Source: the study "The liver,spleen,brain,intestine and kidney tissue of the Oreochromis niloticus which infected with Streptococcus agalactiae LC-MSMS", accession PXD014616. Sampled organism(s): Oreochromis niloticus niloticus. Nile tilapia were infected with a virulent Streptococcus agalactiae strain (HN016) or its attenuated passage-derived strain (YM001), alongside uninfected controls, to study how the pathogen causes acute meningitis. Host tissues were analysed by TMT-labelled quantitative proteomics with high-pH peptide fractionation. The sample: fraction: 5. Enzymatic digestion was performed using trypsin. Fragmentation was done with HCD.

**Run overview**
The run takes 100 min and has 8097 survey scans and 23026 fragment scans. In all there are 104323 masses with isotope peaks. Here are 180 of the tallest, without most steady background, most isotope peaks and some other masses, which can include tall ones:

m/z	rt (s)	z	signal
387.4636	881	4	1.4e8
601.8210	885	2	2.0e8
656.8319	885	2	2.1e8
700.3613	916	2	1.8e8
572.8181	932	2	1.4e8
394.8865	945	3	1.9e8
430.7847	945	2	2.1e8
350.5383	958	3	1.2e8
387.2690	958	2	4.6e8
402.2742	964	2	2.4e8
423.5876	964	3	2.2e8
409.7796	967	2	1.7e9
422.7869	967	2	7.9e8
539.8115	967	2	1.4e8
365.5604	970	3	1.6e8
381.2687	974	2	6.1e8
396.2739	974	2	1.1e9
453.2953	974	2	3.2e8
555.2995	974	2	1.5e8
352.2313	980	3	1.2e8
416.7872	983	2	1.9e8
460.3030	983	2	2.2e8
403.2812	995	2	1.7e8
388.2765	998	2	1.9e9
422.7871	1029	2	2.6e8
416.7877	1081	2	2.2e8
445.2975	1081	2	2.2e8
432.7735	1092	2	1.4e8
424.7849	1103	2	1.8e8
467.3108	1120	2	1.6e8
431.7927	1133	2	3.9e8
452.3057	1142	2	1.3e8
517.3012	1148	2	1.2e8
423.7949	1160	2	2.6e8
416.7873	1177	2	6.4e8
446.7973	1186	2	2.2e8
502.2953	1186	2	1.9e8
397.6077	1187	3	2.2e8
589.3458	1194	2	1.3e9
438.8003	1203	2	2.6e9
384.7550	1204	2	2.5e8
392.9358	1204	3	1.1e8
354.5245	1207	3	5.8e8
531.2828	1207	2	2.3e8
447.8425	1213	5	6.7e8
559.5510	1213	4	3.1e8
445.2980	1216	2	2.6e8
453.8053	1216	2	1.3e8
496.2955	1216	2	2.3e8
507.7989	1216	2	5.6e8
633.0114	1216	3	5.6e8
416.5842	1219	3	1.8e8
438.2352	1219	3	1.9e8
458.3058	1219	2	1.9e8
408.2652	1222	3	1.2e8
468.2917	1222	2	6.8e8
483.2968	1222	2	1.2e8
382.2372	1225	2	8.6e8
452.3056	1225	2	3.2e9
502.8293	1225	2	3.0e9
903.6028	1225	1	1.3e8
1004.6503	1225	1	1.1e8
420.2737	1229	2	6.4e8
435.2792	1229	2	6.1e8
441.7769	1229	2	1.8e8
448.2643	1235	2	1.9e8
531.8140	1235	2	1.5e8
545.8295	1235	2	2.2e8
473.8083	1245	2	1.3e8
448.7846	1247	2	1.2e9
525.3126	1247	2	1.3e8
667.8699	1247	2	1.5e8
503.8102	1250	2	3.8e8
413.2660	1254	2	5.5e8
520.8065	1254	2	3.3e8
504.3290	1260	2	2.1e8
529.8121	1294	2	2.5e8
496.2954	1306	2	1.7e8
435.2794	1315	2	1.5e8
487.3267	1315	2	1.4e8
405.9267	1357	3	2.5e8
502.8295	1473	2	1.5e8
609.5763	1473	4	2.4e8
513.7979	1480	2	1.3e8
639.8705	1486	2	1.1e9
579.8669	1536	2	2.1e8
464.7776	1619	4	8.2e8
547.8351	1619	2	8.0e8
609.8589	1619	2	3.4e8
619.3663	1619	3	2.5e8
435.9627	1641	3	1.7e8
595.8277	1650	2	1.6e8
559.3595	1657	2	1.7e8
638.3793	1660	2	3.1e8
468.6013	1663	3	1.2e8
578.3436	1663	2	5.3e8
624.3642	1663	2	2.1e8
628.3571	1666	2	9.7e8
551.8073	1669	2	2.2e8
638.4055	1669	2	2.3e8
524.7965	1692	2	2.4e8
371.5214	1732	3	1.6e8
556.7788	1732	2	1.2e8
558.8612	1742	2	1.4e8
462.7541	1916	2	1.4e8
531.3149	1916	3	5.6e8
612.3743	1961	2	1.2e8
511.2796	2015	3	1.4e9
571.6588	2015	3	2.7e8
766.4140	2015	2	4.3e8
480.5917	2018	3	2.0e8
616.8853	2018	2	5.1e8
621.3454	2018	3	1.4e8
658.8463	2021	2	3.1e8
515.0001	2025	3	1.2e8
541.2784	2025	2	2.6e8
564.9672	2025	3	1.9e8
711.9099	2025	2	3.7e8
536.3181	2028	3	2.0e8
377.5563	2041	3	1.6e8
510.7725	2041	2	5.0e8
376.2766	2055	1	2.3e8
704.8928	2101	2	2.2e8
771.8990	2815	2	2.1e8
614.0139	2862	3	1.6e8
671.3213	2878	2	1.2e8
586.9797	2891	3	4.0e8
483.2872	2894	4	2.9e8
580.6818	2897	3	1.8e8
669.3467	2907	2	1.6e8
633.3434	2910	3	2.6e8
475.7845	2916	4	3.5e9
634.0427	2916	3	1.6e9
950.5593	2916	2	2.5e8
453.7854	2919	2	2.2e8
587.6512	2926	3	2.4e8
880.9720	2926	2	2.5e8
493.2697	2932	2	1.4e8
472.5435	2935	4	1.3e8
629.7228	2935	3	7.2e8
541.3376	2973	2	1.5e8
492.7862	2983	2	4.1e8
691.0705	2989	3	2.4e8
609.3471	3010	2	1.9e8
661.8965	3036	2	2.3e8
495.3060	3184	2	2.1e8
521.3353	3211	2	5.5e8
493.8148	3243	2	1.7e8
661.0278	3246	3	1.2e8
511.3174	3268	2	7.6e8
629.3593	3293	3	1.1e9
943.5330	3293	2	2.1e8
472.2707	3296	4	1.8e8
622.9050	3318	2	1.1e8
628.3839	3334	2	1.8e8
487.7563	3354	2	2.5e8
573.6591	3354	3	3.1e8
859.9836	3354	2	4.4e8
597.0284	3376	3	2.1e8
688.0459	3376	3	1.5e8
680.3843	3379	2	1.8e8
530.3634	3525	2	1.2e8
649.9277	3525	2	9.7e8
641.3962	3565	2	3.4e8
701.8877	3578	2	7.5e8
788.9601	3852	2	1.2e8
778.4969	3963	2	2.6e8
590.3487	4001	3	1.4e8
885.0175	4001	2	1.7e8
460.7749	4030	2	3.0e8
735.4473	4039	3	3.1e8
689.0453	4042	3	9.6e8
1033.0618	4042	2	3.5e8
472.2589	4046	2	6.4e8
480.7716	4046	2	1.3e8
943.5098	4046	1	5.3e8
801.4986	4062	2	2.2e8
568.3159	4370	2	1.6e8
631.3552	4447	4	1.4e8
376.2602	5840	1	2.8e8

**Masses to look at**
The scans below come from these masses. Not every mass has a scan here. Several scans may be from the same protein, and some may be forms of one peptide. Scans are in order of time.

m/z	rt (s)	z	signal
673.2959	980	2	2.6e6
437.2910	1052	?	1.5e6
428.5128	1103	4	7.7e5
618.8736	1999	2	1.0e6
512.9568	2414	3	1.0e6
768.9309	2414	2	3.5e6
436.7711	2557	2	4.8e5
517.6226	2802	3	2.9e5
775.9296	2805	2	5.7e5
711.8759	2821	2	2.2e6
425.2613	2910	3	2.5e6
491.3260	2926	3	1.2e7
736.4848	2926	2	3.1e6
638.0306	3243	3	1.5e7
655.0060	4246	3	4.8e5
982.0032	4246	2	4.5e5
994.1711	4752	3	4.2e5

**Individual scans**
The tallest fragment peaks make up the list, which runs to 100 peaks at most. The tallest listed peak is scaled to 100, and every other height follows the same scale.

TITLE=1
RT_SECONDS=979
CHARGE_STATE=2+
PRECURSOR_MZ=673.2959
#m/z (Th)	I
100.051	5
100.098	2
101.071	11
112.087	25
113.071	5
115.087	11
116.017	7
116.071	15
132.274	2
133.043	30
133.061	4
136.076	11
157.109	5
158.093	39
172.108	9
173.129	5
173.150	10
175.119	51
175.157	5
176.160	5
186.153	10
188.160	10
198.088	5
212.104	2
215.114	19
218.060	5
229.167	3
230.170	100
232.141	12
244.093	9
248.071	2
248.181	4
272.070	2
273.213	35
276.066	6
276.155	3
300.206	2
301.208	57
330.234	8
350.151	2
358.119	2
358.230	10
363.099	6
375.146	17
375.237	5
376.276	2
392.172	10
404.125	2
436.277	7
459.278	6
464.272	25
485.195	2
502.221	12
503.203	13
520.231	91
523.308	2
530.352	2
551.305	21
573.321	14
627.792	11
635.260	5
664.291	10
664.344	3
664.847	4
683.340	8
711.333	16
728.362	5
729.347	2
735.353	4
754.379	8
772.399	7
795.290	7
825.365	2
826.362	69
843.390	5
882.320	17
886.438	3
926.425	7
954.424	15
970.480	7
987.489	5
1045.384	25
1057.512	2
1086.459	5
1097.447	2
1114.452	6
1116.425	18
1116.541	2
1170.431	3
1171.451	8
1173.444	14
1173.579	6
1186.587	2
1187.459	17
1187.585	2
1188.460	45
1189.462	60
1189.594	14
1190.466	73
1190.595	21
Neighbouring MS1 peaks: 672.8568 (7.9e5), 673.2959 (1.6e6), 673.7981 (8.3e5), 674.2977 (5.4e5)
Peak labels: 230.170: whole tag, 520.231: y4, 826.362: b5, 301.208: b1, 175.119: y1, 158.093: y1-NH3, 273.213: a1, 133.043: imm. C(cam), 464.272: b2, 112.087: imm. R-NH3, 1045.384: y8, 551.305: b3, 215.114: y2-NH3, 882.320: y7, 375.146: y3-NH3, 711.333: b4, 954.424: b6, 503.203: y4-NH3, 232.141: y2, 502.221: y4-H2O, 101.071: imm. Q, 136.076: imm. Y, 392.172: y3, 664.291: prec-H2O 2+, 244.093: int. DQ, 683.340: a4, 795.290: y6, 436.277: a2, 926.425: a6, 276.066: int. C(+57.02)D, 1114.452: b7, 363.099: int. SC(+57.02)D, 635.260: y5, 157.109: y1-H2O, 218.060: int. C(+57.02)G, 1086.459: a7, 523.308: a3, 404.125: int. C(+57.02)DQ, 248.071: int. SC(+57.02)
Suggested sequence: (+229.16)-AYSC(+57.02)DQC(+57.02)GR (secure, 99%)
Source protein: C2H2-type domain-containing protein (A0A669F073)

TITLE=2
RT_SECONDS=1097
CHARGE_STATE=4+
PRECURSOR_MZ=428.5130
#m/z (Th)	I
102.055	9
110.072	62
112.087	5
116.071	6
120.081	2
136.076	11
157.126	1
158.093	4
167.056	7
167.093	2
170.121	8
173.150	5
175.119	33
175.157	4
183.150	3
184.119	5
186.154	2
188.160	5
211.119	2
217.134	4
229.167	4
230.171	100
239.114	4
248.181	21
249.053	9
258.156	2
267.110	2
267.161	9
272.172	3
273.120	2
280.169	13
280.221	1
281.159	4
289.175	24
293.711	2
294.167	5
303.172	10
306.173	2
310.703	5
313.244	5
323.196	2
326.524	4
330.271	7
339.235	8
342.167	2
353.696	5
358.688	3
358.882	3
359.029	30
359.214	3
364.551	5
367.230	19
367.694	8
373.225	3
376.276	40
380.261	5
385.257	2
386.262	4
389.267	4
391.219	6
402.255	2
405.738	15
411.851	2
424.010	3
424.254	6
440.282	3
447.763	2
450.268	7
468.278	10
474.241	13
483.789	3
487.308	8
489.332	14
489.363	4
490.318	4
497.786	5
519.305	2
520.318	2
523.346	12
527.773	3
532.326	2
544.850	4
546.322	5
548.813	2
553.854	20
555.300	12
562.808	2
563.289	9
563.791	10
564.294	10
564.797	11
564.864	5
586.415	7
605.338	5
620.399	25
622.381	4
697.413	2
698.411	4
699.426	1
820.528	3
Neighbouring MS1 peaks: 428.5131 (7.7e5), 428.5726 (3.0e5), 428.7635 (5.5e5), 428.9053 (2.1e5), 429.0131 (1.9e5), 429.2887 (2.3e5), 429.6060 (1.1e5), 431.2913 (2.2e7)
Peak labels: 230.171: whole tag, 110.072: imm. H, 376.276: y1, 620.399: y3, 553.854: y5 2+, 367.230: b1, 489.332: y4 2+, 523.346: y2, 303.172: b3 2+, 468.278: b2, 102.055: imm. E, 367.694: b4 2+, 339.235: a1, 450.268: b2-H2O, 424.254: prec-NH3 4+, 310.703: y3 2+, 546.322: b5 2+, 605.338: b3, 294.167: b3-H2O 2+, 184.119: b1 2+, 364.551: b5 3+, 544.850: y5-H2O 2+, 622.381: y6 2+, 424.010: prec-H2O 4+, 358.688: b4-H2O 2+, 440.282: a2, 120.081: imm. F
Suggested sequence: (+229.16)-HTHEK(+229.16)PFK(+229.16) (secure, 99%)
Source protein: Transcriptional repressor CTCF (CTCF, A0A669C5Q2)

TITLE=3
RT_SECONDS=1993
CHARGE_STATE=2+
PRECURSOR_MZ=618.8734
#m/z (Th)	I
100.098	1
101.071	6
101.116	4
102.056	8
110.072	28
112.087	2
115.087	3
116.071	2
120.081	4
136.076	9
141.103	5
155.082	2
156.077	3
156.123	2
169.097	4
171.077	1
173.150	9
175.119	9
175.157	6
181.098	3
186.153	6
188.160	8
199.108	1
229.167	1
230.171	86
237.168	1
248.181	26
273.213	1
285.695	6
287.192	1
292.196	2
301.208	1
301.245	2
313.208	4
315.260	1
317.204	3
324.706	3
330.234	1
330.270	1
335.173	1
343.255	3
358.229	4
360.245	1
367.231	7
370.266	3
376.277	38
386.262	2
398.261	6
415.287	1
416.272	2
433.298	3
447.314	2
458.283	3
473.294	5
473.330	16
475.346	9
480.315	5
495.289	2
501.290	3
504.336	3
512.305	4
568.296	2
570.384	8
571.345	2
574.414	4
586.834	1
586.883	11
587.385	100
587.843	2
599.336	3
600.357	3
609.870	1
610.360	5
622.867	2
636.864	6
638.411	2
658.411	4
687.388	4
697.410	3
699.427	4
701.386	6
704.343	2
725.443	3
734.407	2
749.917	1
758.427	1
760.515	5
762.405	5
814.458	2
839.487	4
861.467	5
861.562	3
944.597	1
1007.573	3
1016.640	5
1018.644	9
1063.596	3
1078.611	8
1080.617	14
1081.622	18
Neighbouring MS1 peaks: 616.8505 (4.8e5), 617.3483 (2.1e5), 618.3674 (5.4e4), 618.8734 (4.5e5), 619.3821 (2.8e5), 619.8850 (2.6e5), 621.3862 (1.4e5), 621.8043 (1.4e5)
Peak labels: 230.171: whole tag, 376.277: y1, 136.076: imm. Y, 475.346: y2, 398.261: b2, 861.467: b6, 610.360: prec-NH3 2+, 762.405: b5, 512.305: b3, 839.487: y5, 599.336: b4, 370.266: a2, 725.443: y4, 571.345: a4, 734.407: a5, 638.411: y3, 609.870: prec-H2O 2+
Suggested sequence: (+229.16)-PANSYVK(+229.16) (uncertain, 60%)
Source protein: Large ribosomal subunit protein eL28 (RPL28, I3JKP6), if the peptide is right

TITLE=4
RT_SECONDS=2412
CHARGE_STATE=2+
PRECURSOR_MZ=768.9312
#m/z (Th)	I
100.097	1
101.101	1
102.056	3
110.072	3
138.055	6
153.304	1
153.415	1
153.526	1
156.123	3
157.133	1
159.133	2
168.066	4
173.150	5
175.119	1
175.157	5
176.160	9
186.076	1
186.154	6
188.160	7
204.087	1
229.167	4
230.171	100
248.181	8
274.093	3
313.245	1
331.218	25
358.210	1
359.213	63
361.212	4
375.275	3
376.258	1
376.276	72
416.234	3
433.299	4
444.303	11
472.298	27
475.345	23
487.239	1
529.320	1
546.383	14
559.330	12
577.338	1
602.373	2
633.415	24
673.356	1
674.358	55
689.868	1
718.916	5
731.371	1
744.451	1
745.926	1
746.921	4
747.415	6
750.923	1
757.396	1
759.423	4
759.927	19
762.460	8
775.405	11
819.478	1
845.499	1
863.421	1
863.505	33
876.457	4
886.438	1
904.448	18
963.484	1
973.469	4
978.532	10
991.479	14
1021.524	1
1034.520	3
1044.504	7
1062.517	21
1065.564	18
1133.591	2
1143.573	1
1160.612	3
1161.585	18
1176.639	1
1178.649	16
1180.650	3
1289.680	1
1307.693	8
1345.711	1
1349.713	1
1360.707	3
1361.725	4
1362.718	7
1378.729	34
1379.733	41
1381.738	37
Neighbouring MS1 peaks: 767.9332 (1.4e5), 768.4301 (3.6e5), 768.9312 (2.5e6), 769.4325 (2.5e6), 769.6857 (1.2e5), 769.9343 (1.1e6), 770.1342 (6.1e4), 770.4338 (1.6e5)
Peak labels: 230.171: whole tag, 376.276: y1, 359.213: b1, 674.358: b4, 863.505: y6, 472.298: b2, 331.218: a1, 633.415: y4, 475.345: y2, 1062.517: b8, 759.927: prec-H2O 2+, 1161.585: b9, 904.448: b6, 1065.564: y8, 1178.649: y9, 991.479: b7, 546.383: y3, 559.330: b3, 775.405: b5, 444.303: a2, 978.532: y7, 762.460: y5, 1044.504: b8-H2O, 747.415: a5, 876.457: a6, 973.469: b7-H2O, 1034.520: a8, 102.056: imm. E, 1133.591: a9, 757.396: b5-H2O, 886.438: b6-H2O, 1143.573: b9-H2O, 963.484: a7, 845.499: y6-H2O, 744.451: y5-H2O
Suggested sequence: (+229.16)-ELSDTESAVK(+229.16) (secure, 99%)
Source protein: Multifunctional protein CAD (CAD, I3KFH3)

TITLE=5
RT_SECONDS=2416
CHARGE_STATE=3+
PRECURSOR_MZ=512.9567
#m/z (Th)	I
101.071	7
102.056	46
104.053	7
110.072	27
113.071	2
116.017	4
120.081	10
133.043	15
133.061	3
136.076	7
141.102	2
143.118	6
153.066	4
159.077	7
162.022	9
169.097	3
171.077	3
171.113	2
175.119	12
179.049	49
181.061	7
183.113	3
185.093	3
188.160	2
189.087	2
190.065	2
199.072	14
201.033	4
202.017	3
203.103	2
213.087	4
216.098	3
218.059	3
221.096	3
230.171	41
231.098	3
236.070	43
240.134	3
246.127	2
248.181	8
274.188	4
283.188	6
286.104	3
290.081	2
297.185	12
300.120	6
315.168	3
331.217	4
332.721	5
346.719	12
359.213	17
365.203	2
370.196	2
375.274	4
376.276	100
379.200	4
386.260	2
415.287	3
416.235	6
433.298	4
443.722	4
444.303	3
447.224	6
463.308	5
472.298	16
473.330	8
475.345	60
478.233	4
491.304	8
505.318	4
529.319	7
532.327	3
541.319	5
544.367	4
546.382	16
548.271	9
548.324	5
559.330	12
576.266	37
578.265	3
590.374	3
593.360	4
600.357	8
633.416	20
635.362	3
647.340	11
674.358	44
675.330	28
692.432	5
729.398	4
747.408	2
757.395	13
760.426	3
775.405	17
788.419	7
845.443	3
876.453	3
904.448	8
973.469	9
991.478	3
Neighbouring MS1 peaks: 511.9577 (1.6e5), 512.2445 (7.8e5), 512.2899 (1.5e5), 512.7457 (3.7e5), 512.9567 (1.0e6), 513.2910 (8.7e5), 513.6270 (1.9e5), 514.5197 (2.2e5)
The same neutral mass as scan 4, in a different charge state and at about the same time. Shared peaks include scan 4's b4, b5, b6, b7, y1, y2, y3 and y4.
Peak labels: 376.276: y1, 475.345: y2, 102.056: imm. E, 674.358: b4, 230.171: whole tag, 633.416: y4, 359.213: b1, 775.405: b5, 472.298: b2, 546.382: y3, 757.395: b5-H2O, 559.330: b3, 973.469: b7-H2O, 904.448: b6, 541.319: b3-H2O, 331.217: a1, 876.453: a6, 444.303: a2, 991.478: b7, 747.408: a5
Suggested sequence: (+229.16)-ELSDTESAVK(+229.16) (secure, 99%)
Source protein: Multifunctional protein CAD (CAD, I3KFH3)

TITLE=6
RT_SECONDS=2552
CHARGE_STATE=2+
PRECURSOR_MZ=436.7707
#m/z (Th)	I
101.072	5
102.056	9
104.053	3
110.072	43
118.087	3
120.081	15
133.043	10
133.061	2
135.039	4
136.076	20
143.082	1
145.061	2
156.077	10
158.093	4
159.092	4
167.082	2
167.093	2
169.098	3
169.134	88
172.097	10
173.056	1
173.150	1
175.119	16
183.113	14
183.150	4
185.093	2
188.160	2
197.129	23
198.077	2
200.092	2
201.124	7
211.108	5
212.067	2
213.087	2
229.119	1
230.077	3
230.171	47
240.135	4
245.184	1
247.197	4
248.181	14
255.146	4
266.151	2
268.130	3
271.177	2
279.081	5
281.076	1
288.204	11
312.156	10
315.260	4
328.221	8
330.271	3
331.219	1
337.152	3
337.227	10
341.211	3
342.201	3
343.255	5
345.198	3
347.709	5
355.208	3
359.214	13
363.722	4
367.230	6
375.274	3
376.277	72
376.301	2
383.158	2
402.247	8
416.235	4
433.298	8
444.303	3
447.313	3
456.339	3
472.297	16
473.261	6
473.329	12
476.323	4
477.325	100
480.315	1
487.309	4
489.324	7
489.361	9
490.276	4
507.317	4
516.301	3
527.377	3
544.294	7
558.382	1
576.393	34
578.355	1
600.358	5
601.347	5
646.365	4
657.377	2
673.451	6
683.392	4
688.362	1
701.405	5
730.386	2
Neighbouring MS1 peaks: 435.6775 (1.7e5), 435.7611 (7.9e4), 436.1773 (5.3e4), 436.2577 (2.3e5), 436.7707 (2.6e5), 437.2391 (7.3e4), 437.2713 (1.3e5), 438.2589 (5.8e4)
Peak labels: no assignments
Suggested sequence: no confident match

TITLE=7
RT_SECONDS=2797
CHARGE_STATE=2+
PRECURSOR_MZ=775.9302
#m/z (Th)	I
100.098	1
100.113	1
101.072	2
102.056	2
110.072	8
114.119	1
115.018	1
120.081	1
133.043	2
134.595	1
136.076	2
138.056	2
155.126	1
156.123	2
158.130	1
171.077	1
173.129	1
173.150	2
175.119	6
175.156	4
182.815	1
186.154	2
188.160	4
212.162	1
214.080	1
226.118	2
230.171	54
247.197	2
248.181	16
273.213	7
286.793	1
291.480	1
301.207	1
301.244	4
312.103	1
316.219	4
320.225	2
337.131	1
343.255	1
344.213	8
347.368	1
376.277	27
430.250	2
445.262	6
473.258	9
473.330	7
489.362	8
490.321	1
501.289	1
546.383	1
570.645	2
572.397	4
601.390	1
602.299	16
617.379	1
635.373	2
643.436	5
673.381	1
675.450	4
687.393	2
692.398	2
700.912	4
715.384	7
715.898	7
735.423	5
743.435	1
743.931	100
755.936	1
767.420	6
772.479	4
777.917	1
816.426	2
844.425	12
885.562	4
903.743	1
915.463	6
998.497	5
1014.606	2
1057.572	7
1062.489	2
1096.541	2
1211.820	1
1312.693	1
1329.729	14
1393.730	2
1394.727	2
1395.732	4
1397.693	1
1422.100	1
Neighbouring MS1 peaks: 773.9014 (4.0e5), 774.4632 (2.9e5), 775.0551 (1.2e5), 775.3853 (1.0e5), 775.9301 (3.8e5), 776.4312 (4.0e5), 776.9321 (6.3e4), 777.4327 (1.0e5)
Peak labels: 743.931: prec-CH4SO 2+, 230.171: whole tag, 376.277: y1, 602.299: b3, 844.425: b5, 473.258: b2, 489.362: y2, 344.213: b1, 715.384: b4, 915.463: b6, 445.262: a2, 767.420: prec-NH3 2+, 643.436: y4-CH4SO, 998.497: b7-CH4SO, 316.219: a1, 772.479: y5-CH4SO, 885.562: y6-CH4SO, 572.397: y3-CH4SO, 816.426: a5, 1014.606: y7-CH4SO, 687.393: a4, 102.056: imm. E
Suggested sequence: (+229.16)-NEELEAM(+15.99)IK(+229.16) (secure, 99%)
Source protein: Myosin light chain 11 (MYL11, A0A669BQ46)

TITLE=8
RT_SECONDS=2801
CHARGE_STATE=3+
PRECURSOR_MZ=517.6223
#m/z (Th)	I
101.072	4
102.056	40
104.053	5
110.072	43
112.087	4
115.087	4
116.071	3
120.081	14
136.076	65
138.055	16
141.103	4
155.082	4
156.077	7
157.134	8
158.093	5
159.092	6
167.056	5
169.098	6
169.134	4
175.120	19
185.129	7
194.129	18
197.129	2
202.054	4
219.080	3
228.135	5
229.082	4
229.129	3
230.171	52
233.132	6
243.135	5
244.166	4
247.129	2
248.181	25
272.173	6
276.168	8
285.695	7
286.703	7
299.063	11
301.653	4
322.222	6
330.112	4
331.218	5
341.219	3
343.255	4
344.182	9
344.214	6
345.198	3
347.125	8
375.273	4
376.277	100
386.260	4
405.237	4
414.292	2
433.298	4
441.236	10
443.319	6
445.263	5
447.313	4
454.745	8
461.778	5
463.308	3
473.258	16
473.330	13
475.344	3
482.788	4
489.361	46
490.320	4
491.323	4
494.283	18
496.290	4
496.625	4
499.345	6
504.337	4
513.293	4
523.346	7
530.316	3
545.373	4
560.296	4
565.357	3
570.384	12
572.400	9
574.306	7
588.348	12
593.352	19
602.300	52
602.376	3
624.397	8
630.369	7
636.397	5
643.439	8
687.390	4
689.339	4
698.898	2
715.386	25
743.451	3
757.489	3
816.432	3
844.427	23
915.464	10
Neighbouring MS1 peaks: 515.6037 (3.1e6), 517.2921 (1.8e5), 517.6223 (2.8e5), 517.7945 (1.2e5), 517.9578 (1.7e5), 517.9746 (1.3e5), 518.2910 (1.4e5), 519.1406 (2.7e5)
The same neutral mass as scan 7, at another charge and at about the same time. Recurring here: that scan's b1, b2, b3, b4, b5, b6, y1 and y2.
Peak labels: 376.277: y1, 230.171: whole tag, 602.300: b3, 489.361: y2, 102.056: imm. E, 715.386: b4, 844.427: b5, 473.258: b2, 915.464: b6, 572.400: y3-CH4SO, 643.439: y4-CH4SO, 574.306: a3, 344.214: b1, 445.263: a2, 104.053: imm. M, 636.397: y3, 496.625: prec-CH4SO 3+ iso1, 687.390: a4, 496.290: prec-CH4SO 3+, 816.432: a5
Suggested sequence: (+229.16)-NEELEAM(+15.99)IK(+229.16) (secure, 99%)
Source protein: Myosin light chain 11 (MYL11, A0A669BQ46)

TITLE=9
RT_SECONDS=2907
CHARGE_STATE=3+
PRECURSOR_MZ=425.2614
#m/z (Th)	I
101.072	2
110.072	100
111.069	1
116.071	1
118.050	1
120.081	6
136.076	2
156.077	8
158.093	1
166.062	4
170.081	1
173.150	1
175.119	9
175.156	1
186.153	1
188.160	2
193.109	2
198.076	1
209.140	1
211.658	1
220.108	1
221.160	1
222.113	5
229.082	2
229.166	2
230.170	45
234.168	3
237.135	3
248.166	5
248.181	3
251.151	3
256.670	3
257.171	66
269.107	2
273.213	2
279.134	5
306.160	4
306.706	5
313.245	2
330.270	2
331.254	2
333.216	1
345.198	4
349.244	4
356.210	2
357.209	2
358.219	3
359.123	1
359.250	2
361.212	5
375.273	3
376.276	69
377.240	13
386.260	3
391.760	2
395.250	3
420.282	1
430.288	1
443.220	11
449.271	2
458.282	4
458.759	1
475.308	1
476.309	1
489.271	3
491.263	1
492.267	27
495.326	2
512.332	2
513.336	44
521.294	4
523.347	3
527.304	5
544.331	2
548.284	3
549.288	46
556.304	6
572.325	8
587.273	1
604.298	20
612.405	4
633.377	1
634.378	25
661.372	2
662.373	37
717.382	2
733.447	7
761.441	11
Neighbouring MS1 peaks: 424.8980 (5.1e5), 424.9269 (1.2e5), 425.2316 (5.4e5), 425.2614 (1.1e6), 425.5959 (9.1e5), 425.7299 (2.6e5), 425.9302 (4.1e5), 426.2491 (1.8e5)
Peak labels: 110.072: imm. H, 376.276: y1, 257.171: y2 2+, 549.288: b3, 230.170: whole tag, 513.336: y2, 662.373: b4, 492.267: b2, 634.378: a4, 377.240: b1, 761.441: b5, 733.447: a5, 120.081: imm. F, 306.706: y3 2+, 521.294: a3, 612.405: y3, 349.244: a1, 237.135: int. VH, 495.326: y2-H2O, 359.250: y1-NH3, 391.760: y5 2+, 449.271: y6 2+, 209.140: int. VH-CO
Suggested sequence: (+229.16)-FN(+0.98)GLVHK(+229.16) (secure, 99%)
Source protein: Large ribosomal subunit protein eL28 (RPL28, I3JKP6)

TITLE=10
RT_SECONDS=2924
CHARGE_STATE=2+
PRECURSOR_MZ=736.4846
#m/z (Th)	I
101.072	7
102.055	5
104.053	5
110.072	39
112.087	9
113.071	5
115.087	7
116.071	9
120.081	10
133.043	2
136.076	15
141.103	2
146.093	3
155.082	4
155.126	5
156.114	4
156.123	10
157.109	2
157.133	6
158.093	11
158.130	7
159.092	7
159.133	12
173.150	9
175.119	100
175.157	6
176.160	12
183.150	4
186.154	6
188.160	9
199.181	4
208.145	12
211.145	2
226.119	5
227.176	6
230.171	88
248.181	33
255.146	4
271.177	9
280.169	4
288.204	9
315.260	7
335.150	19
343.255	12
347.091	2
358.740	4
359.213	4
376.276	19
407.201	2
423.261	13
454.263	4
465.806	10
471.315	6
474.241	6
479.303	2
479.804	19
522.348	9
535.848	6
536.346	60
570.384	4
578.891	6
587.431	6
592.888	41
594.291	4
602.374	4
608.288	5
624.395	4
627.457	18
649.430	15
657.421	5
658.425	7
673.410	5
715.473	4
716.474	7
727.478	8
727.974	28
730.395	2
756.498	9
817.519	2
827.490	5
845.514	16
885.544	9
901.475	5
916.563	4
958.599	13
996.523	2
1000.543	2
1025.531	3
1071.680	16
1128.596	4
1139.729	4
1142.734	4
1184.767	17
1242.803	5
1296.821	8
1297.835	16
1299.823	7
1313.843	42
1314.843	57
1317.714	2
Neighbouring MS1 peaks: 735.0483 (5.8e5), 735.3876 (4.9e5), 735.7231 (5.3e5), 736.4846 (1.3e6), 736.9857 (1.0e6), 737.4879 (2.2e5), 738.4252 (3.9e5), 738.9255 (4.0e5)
Peak labels: 175.119: y1, 230.171: whole tag, 536.346: b5 2+, 592.888: b6 2+, 727.974: prec-NH3 2+, 479.804: b4 2+, 627.457: y5, 1184.767: b6, 1071.680: b5, 845.514: b3, 649.430: b7 2+, 958.599: b4, 158.093: y1-NH3, 885.544: y7, 288.204: y2, 271.177: y2-NH3, 112.087: imm. R-NH3, 756.498: y6, 727.478: prec-H2O 2+, 716.474: b2, 587.431: b1, 102.055: imm. E, 157.109: y1-H2O, 817.519: a3
Suggested sequence: (+229.16)-K(+229.16)EEILIIR (secure, 98%)
Source protein: Multifunctional protein CAD (CAD, I3KFH3)

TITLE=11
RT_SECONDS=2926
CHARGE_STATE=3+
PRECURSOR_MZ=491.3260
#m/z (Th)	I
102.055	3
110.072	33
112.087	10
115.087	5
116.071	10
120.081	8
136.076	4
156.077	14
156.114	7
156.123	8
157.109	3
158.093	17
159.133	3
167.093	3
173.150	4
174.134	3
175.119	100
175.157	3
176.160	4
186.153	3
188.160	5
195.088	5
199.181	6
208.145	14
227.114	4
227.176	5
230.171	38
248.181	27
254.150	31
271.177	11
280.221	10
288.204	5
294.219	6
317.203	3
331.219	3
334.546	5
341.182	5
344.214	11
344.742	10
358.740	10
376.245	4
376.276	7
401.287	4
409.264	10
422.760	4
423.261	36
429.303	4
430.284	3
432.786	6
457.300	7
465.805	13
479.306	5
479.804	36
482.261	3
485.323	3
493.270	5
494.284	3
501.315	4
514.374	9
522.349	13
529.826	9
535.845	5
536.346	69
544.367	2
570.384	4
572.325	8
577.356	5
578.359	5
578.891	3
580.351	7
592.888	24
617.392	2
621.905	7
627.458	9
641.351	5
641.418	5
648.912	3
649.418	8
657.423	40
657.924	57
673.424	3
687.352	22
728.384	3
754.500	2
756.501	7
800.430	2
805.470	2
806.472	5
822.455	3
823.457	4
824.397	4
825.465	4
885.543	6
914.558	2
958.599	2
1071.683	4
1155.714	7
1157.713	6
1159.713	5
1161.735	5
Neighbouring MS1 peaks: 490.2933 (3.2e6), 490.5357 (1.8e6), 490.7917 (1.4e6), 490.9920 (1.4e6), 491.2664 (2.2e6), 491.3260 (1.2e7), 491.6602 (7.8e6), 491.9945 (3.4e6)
Same neutral mass as scan 10, at another charge and at about the same time. Shared peaks include scan 10's b5, b5 2+, b6 2+, y1, y2, y5, y6 and y7.
Peak labels: 175.119: y1, 536.346: b5 2+, 230.171: whole tag, 423.261: b3 2+, 479.804: b4 2+, 592.888: b6 2+, 158.093: y1-NH3, 271.177: y2-NH3, 358.740: b2 2+, 112.087: imm. R-NH3, 627.458: y5, 514.374: y4, 756.501: y6, 885.543: y7, 294.219: b1 2+, 288.204: y2, 1071.683: b5, 401.287: y3, 157.109: y1-H2O, 485.323: prec-H2O 3+, 102.055: imm. E, 958.599: b4
Suggested sequence: (+229.16)-K(+229.16)EEILIIR (secure, 99%)
Source protein: Multifunctional protein CAD (CAD, I3KFH3)

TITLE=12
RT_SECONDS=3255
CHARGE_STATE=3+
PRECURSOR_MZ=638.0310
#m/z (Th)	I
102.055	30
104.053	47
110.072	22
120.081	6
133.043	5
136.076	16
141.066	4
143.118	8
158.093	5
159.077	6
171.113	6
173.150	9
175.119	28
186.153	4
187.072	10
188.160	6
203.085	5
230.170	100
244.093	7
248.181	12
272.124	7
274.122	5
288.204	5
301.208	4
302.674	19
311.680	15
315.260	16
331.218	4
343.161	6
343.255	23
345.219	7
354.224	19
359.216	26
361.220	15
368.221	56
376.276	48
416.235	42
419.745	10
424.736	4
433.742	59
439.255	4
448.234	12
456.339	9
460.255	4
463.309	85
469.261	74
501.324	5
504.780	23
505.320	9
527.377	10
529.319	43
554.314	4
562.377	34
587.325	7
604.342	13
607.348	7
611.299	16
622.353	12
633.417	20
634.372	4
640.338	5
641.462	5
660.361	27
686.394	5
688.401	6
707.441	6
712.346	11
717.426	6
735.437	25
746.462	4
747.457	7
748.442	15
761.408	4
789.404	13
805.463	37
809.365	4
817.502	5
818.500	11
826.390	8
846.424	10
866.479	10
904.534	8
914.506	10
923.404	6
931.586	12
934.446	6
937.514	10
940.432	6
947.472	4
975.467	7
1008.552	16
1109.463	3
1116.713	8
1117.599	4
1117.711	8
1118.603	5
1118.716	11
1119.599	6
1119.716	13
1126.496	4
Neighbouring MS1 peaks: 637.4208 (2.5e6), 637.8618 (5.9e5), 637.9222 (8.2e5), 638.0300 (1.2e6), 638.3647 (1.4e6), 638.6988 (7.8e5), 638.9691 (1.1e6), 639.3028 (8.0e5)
Peak labels: no assignments
Suggested sequence: not identified

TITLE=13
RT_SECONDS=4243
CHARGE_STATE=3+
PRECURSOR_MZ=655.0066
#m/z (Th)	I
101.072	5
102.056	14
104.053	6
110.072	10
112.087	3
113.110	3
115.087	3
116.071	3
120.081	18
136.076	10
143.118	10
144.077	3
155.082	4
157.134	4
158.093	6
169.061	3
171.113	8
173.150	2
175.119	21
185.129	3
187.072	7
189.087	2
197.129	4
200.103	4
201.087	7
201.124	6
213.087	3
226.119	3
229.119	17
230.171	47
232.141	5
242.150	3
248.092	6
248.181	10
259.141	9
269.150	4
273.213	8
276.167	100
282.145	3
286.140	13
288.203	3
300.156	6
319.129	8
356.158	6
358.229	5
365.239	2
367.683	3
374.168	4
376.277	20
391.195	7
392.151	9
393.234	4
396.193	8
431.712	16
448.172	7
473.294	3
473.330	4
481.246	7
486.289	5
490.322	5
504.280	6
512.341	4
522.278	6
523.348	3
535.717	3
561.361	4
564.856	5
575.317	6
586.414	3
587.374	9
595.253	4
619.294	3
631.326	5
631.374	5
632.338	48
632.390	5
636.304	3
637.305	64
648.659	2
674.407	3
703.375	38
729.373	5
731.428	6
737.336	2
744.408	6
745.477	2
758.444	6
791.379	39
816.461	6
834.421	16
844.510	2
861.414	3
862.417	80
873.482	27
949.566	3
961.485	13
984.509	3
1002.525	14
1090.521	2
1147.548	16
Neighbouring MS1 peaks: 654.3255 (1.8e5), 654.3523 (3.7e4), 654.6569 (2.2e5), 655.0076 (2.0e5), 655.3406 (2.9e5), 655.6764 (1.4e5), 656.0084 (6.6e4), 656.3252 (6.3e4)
Peak labels: 276.167: y2, 862.417: b6, 637.305: b3, 632.338: y6, 230.171: whole tag, 791.379: b5, 703.375: y7, 873.482: y9, 175.119: y1, 229.119: int. VE, 834.421: a6, 1147.548: b9, 1002.525: y10, 102.056: imm. E, 961.485: b7, 286.140: int. VEG, 143.118: int. AV-CO, 136.076: imm. Y, 259.141: y2-NH3, 171.113: int. AV, 481.246: y15 3+, 391.195: y3, 187.072: int. EG, 522.278: b2, 201.124: int. VE-CO, 575.317: y5, 158.093: y1-NH3, 504.280: y4, 300.156: int. AVE, 816.461: y8, 393.234: b1, 155.082: int. PG, 200.103: int. AGA, 374.168: y3-NH3, 157.134: int. LA-CO, 112.087: imm. R-NH3, 169.061: int. EG-H2O, 619.294: b3-H2O, 282.145: int. AVE-H2O, 242.150: int. GLA, 185.129: int. LA, 226.119: int. PGA, 213.087: int. DP, 984.509: y10-H2O, 365.239: a1, 1090.521: b8
Suggested sequence: (+229.16)-YEDPGAVEGLAGALDTR (secure, 99%)
Source protein: Target of Myb protein 1 (LOC100695865, I3KRT0)

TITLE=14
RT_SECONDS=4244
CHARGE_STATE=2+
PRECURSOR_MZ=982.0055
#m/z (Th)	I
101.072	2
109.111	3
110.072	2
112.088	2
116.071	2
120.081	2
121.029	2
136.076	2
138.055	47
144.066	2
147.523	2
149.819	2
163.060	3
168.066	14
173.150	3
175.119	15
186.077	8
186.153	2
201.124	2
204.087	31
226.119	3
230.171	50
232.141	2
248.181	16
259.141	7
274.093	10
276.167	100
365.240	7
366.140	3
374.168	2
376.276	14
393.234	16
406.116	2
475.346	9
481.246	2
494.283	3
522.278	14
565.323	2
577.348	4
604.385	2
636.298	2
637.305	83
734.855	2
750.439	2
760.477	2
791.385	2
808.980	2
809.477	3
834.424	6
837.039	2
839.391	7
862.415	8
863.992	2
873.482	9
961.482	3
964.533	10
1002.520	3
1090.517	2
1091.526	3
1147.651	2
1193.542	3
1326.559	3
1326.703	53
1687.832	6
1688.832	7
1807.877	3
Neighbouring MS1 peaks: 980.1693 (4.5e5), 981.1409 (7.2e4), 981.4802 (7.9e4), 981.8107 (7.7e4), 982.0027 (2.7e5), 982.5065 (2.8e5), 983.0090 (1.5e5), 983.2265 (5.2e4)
Same neutral mass as scan 13, in a different charge state and at about the same time. Shared peaks include that scan's b5, b6, b7, b8, y1, y2, y9 and y10.
Peak labels: 276.167: y2, 637.305: b3, 1326.703: y14, 230.171: whole tag, 393.234: b1, 175.119: y1, 522.278: b2, 873.482: y9, 862.415: b6, 1688.832: b15 iso1, 365.240: a1, 259.141: y2-NH3, 834.424: a6, 1687.832: b15, 961.482: b7, 494.283: a2, 1002.520: y10, 226.119: int. PGA, 1091.526: b8 iso1, 791.385: b5, 374.168: y3-NH3, 1090.517: b8, 112.088: imm. R-NH3, 136.076: imm. Y
Suggested sequence: (+229.16)-YEDPGAVEGLAGALDTR (secure, 99%)
Source protein: Target of Myb protein 1 (LOC100695865, I3KRT0)

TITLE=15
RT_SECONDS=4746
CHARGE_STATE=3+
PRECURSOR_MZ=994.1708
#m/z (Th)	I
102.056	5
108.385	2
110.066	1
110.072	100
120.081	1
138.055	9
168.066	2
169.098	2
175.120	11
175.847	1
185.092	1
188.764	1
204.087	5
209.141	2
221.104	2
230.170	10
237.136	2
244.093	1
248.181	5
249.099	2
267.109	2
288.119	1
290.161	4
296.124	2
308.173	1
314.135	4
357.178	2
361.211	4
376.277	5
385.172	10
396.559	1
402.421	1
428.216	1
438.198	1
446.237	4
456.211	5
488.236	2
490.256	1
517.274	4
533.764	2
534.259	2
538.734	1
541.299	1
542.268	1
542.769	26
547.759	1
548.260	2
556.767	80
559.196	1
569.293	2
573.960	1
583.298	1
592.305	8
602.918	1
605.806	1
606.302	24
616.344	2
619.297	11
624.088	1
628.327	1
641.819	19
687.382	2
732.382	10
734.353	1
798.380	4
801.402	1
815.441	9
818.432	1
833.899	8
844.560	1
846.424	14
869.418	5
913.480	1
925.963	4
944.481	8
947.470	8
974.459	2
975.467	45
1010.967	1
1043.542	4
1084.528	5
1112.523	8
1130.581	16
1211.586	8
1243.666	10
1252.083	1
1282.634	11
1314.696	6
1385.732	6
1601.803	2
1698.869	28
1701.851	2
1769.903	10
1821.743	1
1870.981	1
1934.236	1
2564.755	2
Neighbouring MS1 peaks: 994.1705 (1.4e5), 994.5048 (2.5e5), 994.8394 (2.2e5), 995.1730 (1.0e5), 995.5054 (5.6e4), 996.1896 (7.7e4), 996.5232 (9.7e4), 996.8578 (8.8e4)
Peak labels: 110.072: imm. H, 556.767: b7 2+, 975.467: b6, 1698.869: y17, 606.302: b8 2+, 641.819: b9 2+, 1130.581: y11, 846.424: b5, 619.297: b3, 175.120: y1, 1282.634: b9, 230.170: whole tag, 732.382: b4, 1243.666: y12, 1769.903: y18, 385.172: int. APSE, 815.441: y8, 833.899: b13 2+, 1211.586: b8, 944.481: y9, 1112.523: b7, 947.470: a6, 1314.696: y13, 1385.732: y14, 102.056: imm. E, 456.211: int. PSEAA, 1084.528: a7, 869.418: b14 2+, 314.135: int. PSE, 1043.542: y10, 925.963: b15 2+, 517.274: y5, 798.380: b12 2+, 361.211: b1, 446.237: y4, 267.109: int. EH, 687.382: y7, 296.124: int. PSE-H2O, 1601.803: y16, 169.098: int. AP, 209.141: int. HV-CO, 569.293: int. PSEAAL, 548.260: b7-NH3 2+, 616.344: y6, 249.099: int. EH-H2O, 357.178: int. EIN, 237.136: int. HV, 490.256: b2, 185.092: int. PS, 818.432: a5, 428.216: int. VEQA, 244.093: int. NE, 308.173: int. HVA, 547.759: b7-H2O 2+, 801.402: y16 2+, 288.119: int. SEA
Suggested sequence: (+229.16)-MEEINEHVAPSEAALSVEQAVAAAER (secure, 99%)
Source protein: Multifunctional protein CAD (CAD, I3KFH3)

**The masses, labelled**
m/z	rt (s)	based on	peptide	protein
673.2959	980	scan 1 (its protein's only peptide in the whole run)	(+229.16)-AYSC(+57.02)DQC(+57.02)GR	C2H2-type domain-containing protein (A0A669F073) (rests on one peptide)
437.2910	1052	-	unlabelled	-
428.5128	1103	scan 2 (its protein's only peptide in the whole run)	(+229.16)-HTHEK(+229.16)PFK(+229.16)	CTCF (rests on one peptide)
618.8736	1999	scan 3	(+229.16)-PANSYVK(+229.16) (uncertain)	RPL28, if the peptide is right
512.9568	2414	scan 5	(+229.16)-ELSDTESAVK(+229.16)	CAD
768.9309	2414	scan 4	(+229.16)-ELSDTESAVK(+229.16)	CAD
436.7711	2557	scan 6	unlabelled	-
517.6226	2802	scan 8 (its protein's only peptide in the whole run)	(+229.16)-NEELEAM(+15.99)IK(+229.16)	MYL11 (rests on one peptide)
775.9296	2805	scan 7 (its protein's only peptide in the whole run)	(+229.16)-NEELEAM(+15.99)IK(+229.16)	MYL11 (rests on one peptide)
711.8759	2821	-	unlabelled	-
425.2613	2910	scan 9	(+229.16)-FN(+0.98)GLVHK(+229.16)	RPL28
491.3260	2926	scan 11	(+229.16)-K(+229.16)EEILIIR	CAD
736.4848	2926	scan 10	(+229.16)-K(+229.16)EEILIIR	CAD
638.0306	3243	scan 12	unlabelled	-
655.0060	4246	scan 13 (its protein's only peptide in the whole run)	(+229.16)-YEDPGAVEGLAGALDTR	Target of Myb protein 1 (I3KRT0) (rests on one peptide)
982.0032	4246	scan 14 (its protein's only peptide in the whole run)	(+229.16)-YEDPGAVEGLAGALDTR	Target of Myb protein 1 (I3KRT0) (rests on one peptide)
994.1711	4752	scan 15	(+229.16)-MEEINEHVAPSEAALSVEQAVAAAER	CAD

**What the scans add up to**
- Scans 4, 5, 10, 11 and 15: 3 peptides of Multifunctional protein CAD (CAD, I3KFH3). These scans cover residues 522-547, 1070-1079 and 1624-1631 of its 2231 residues.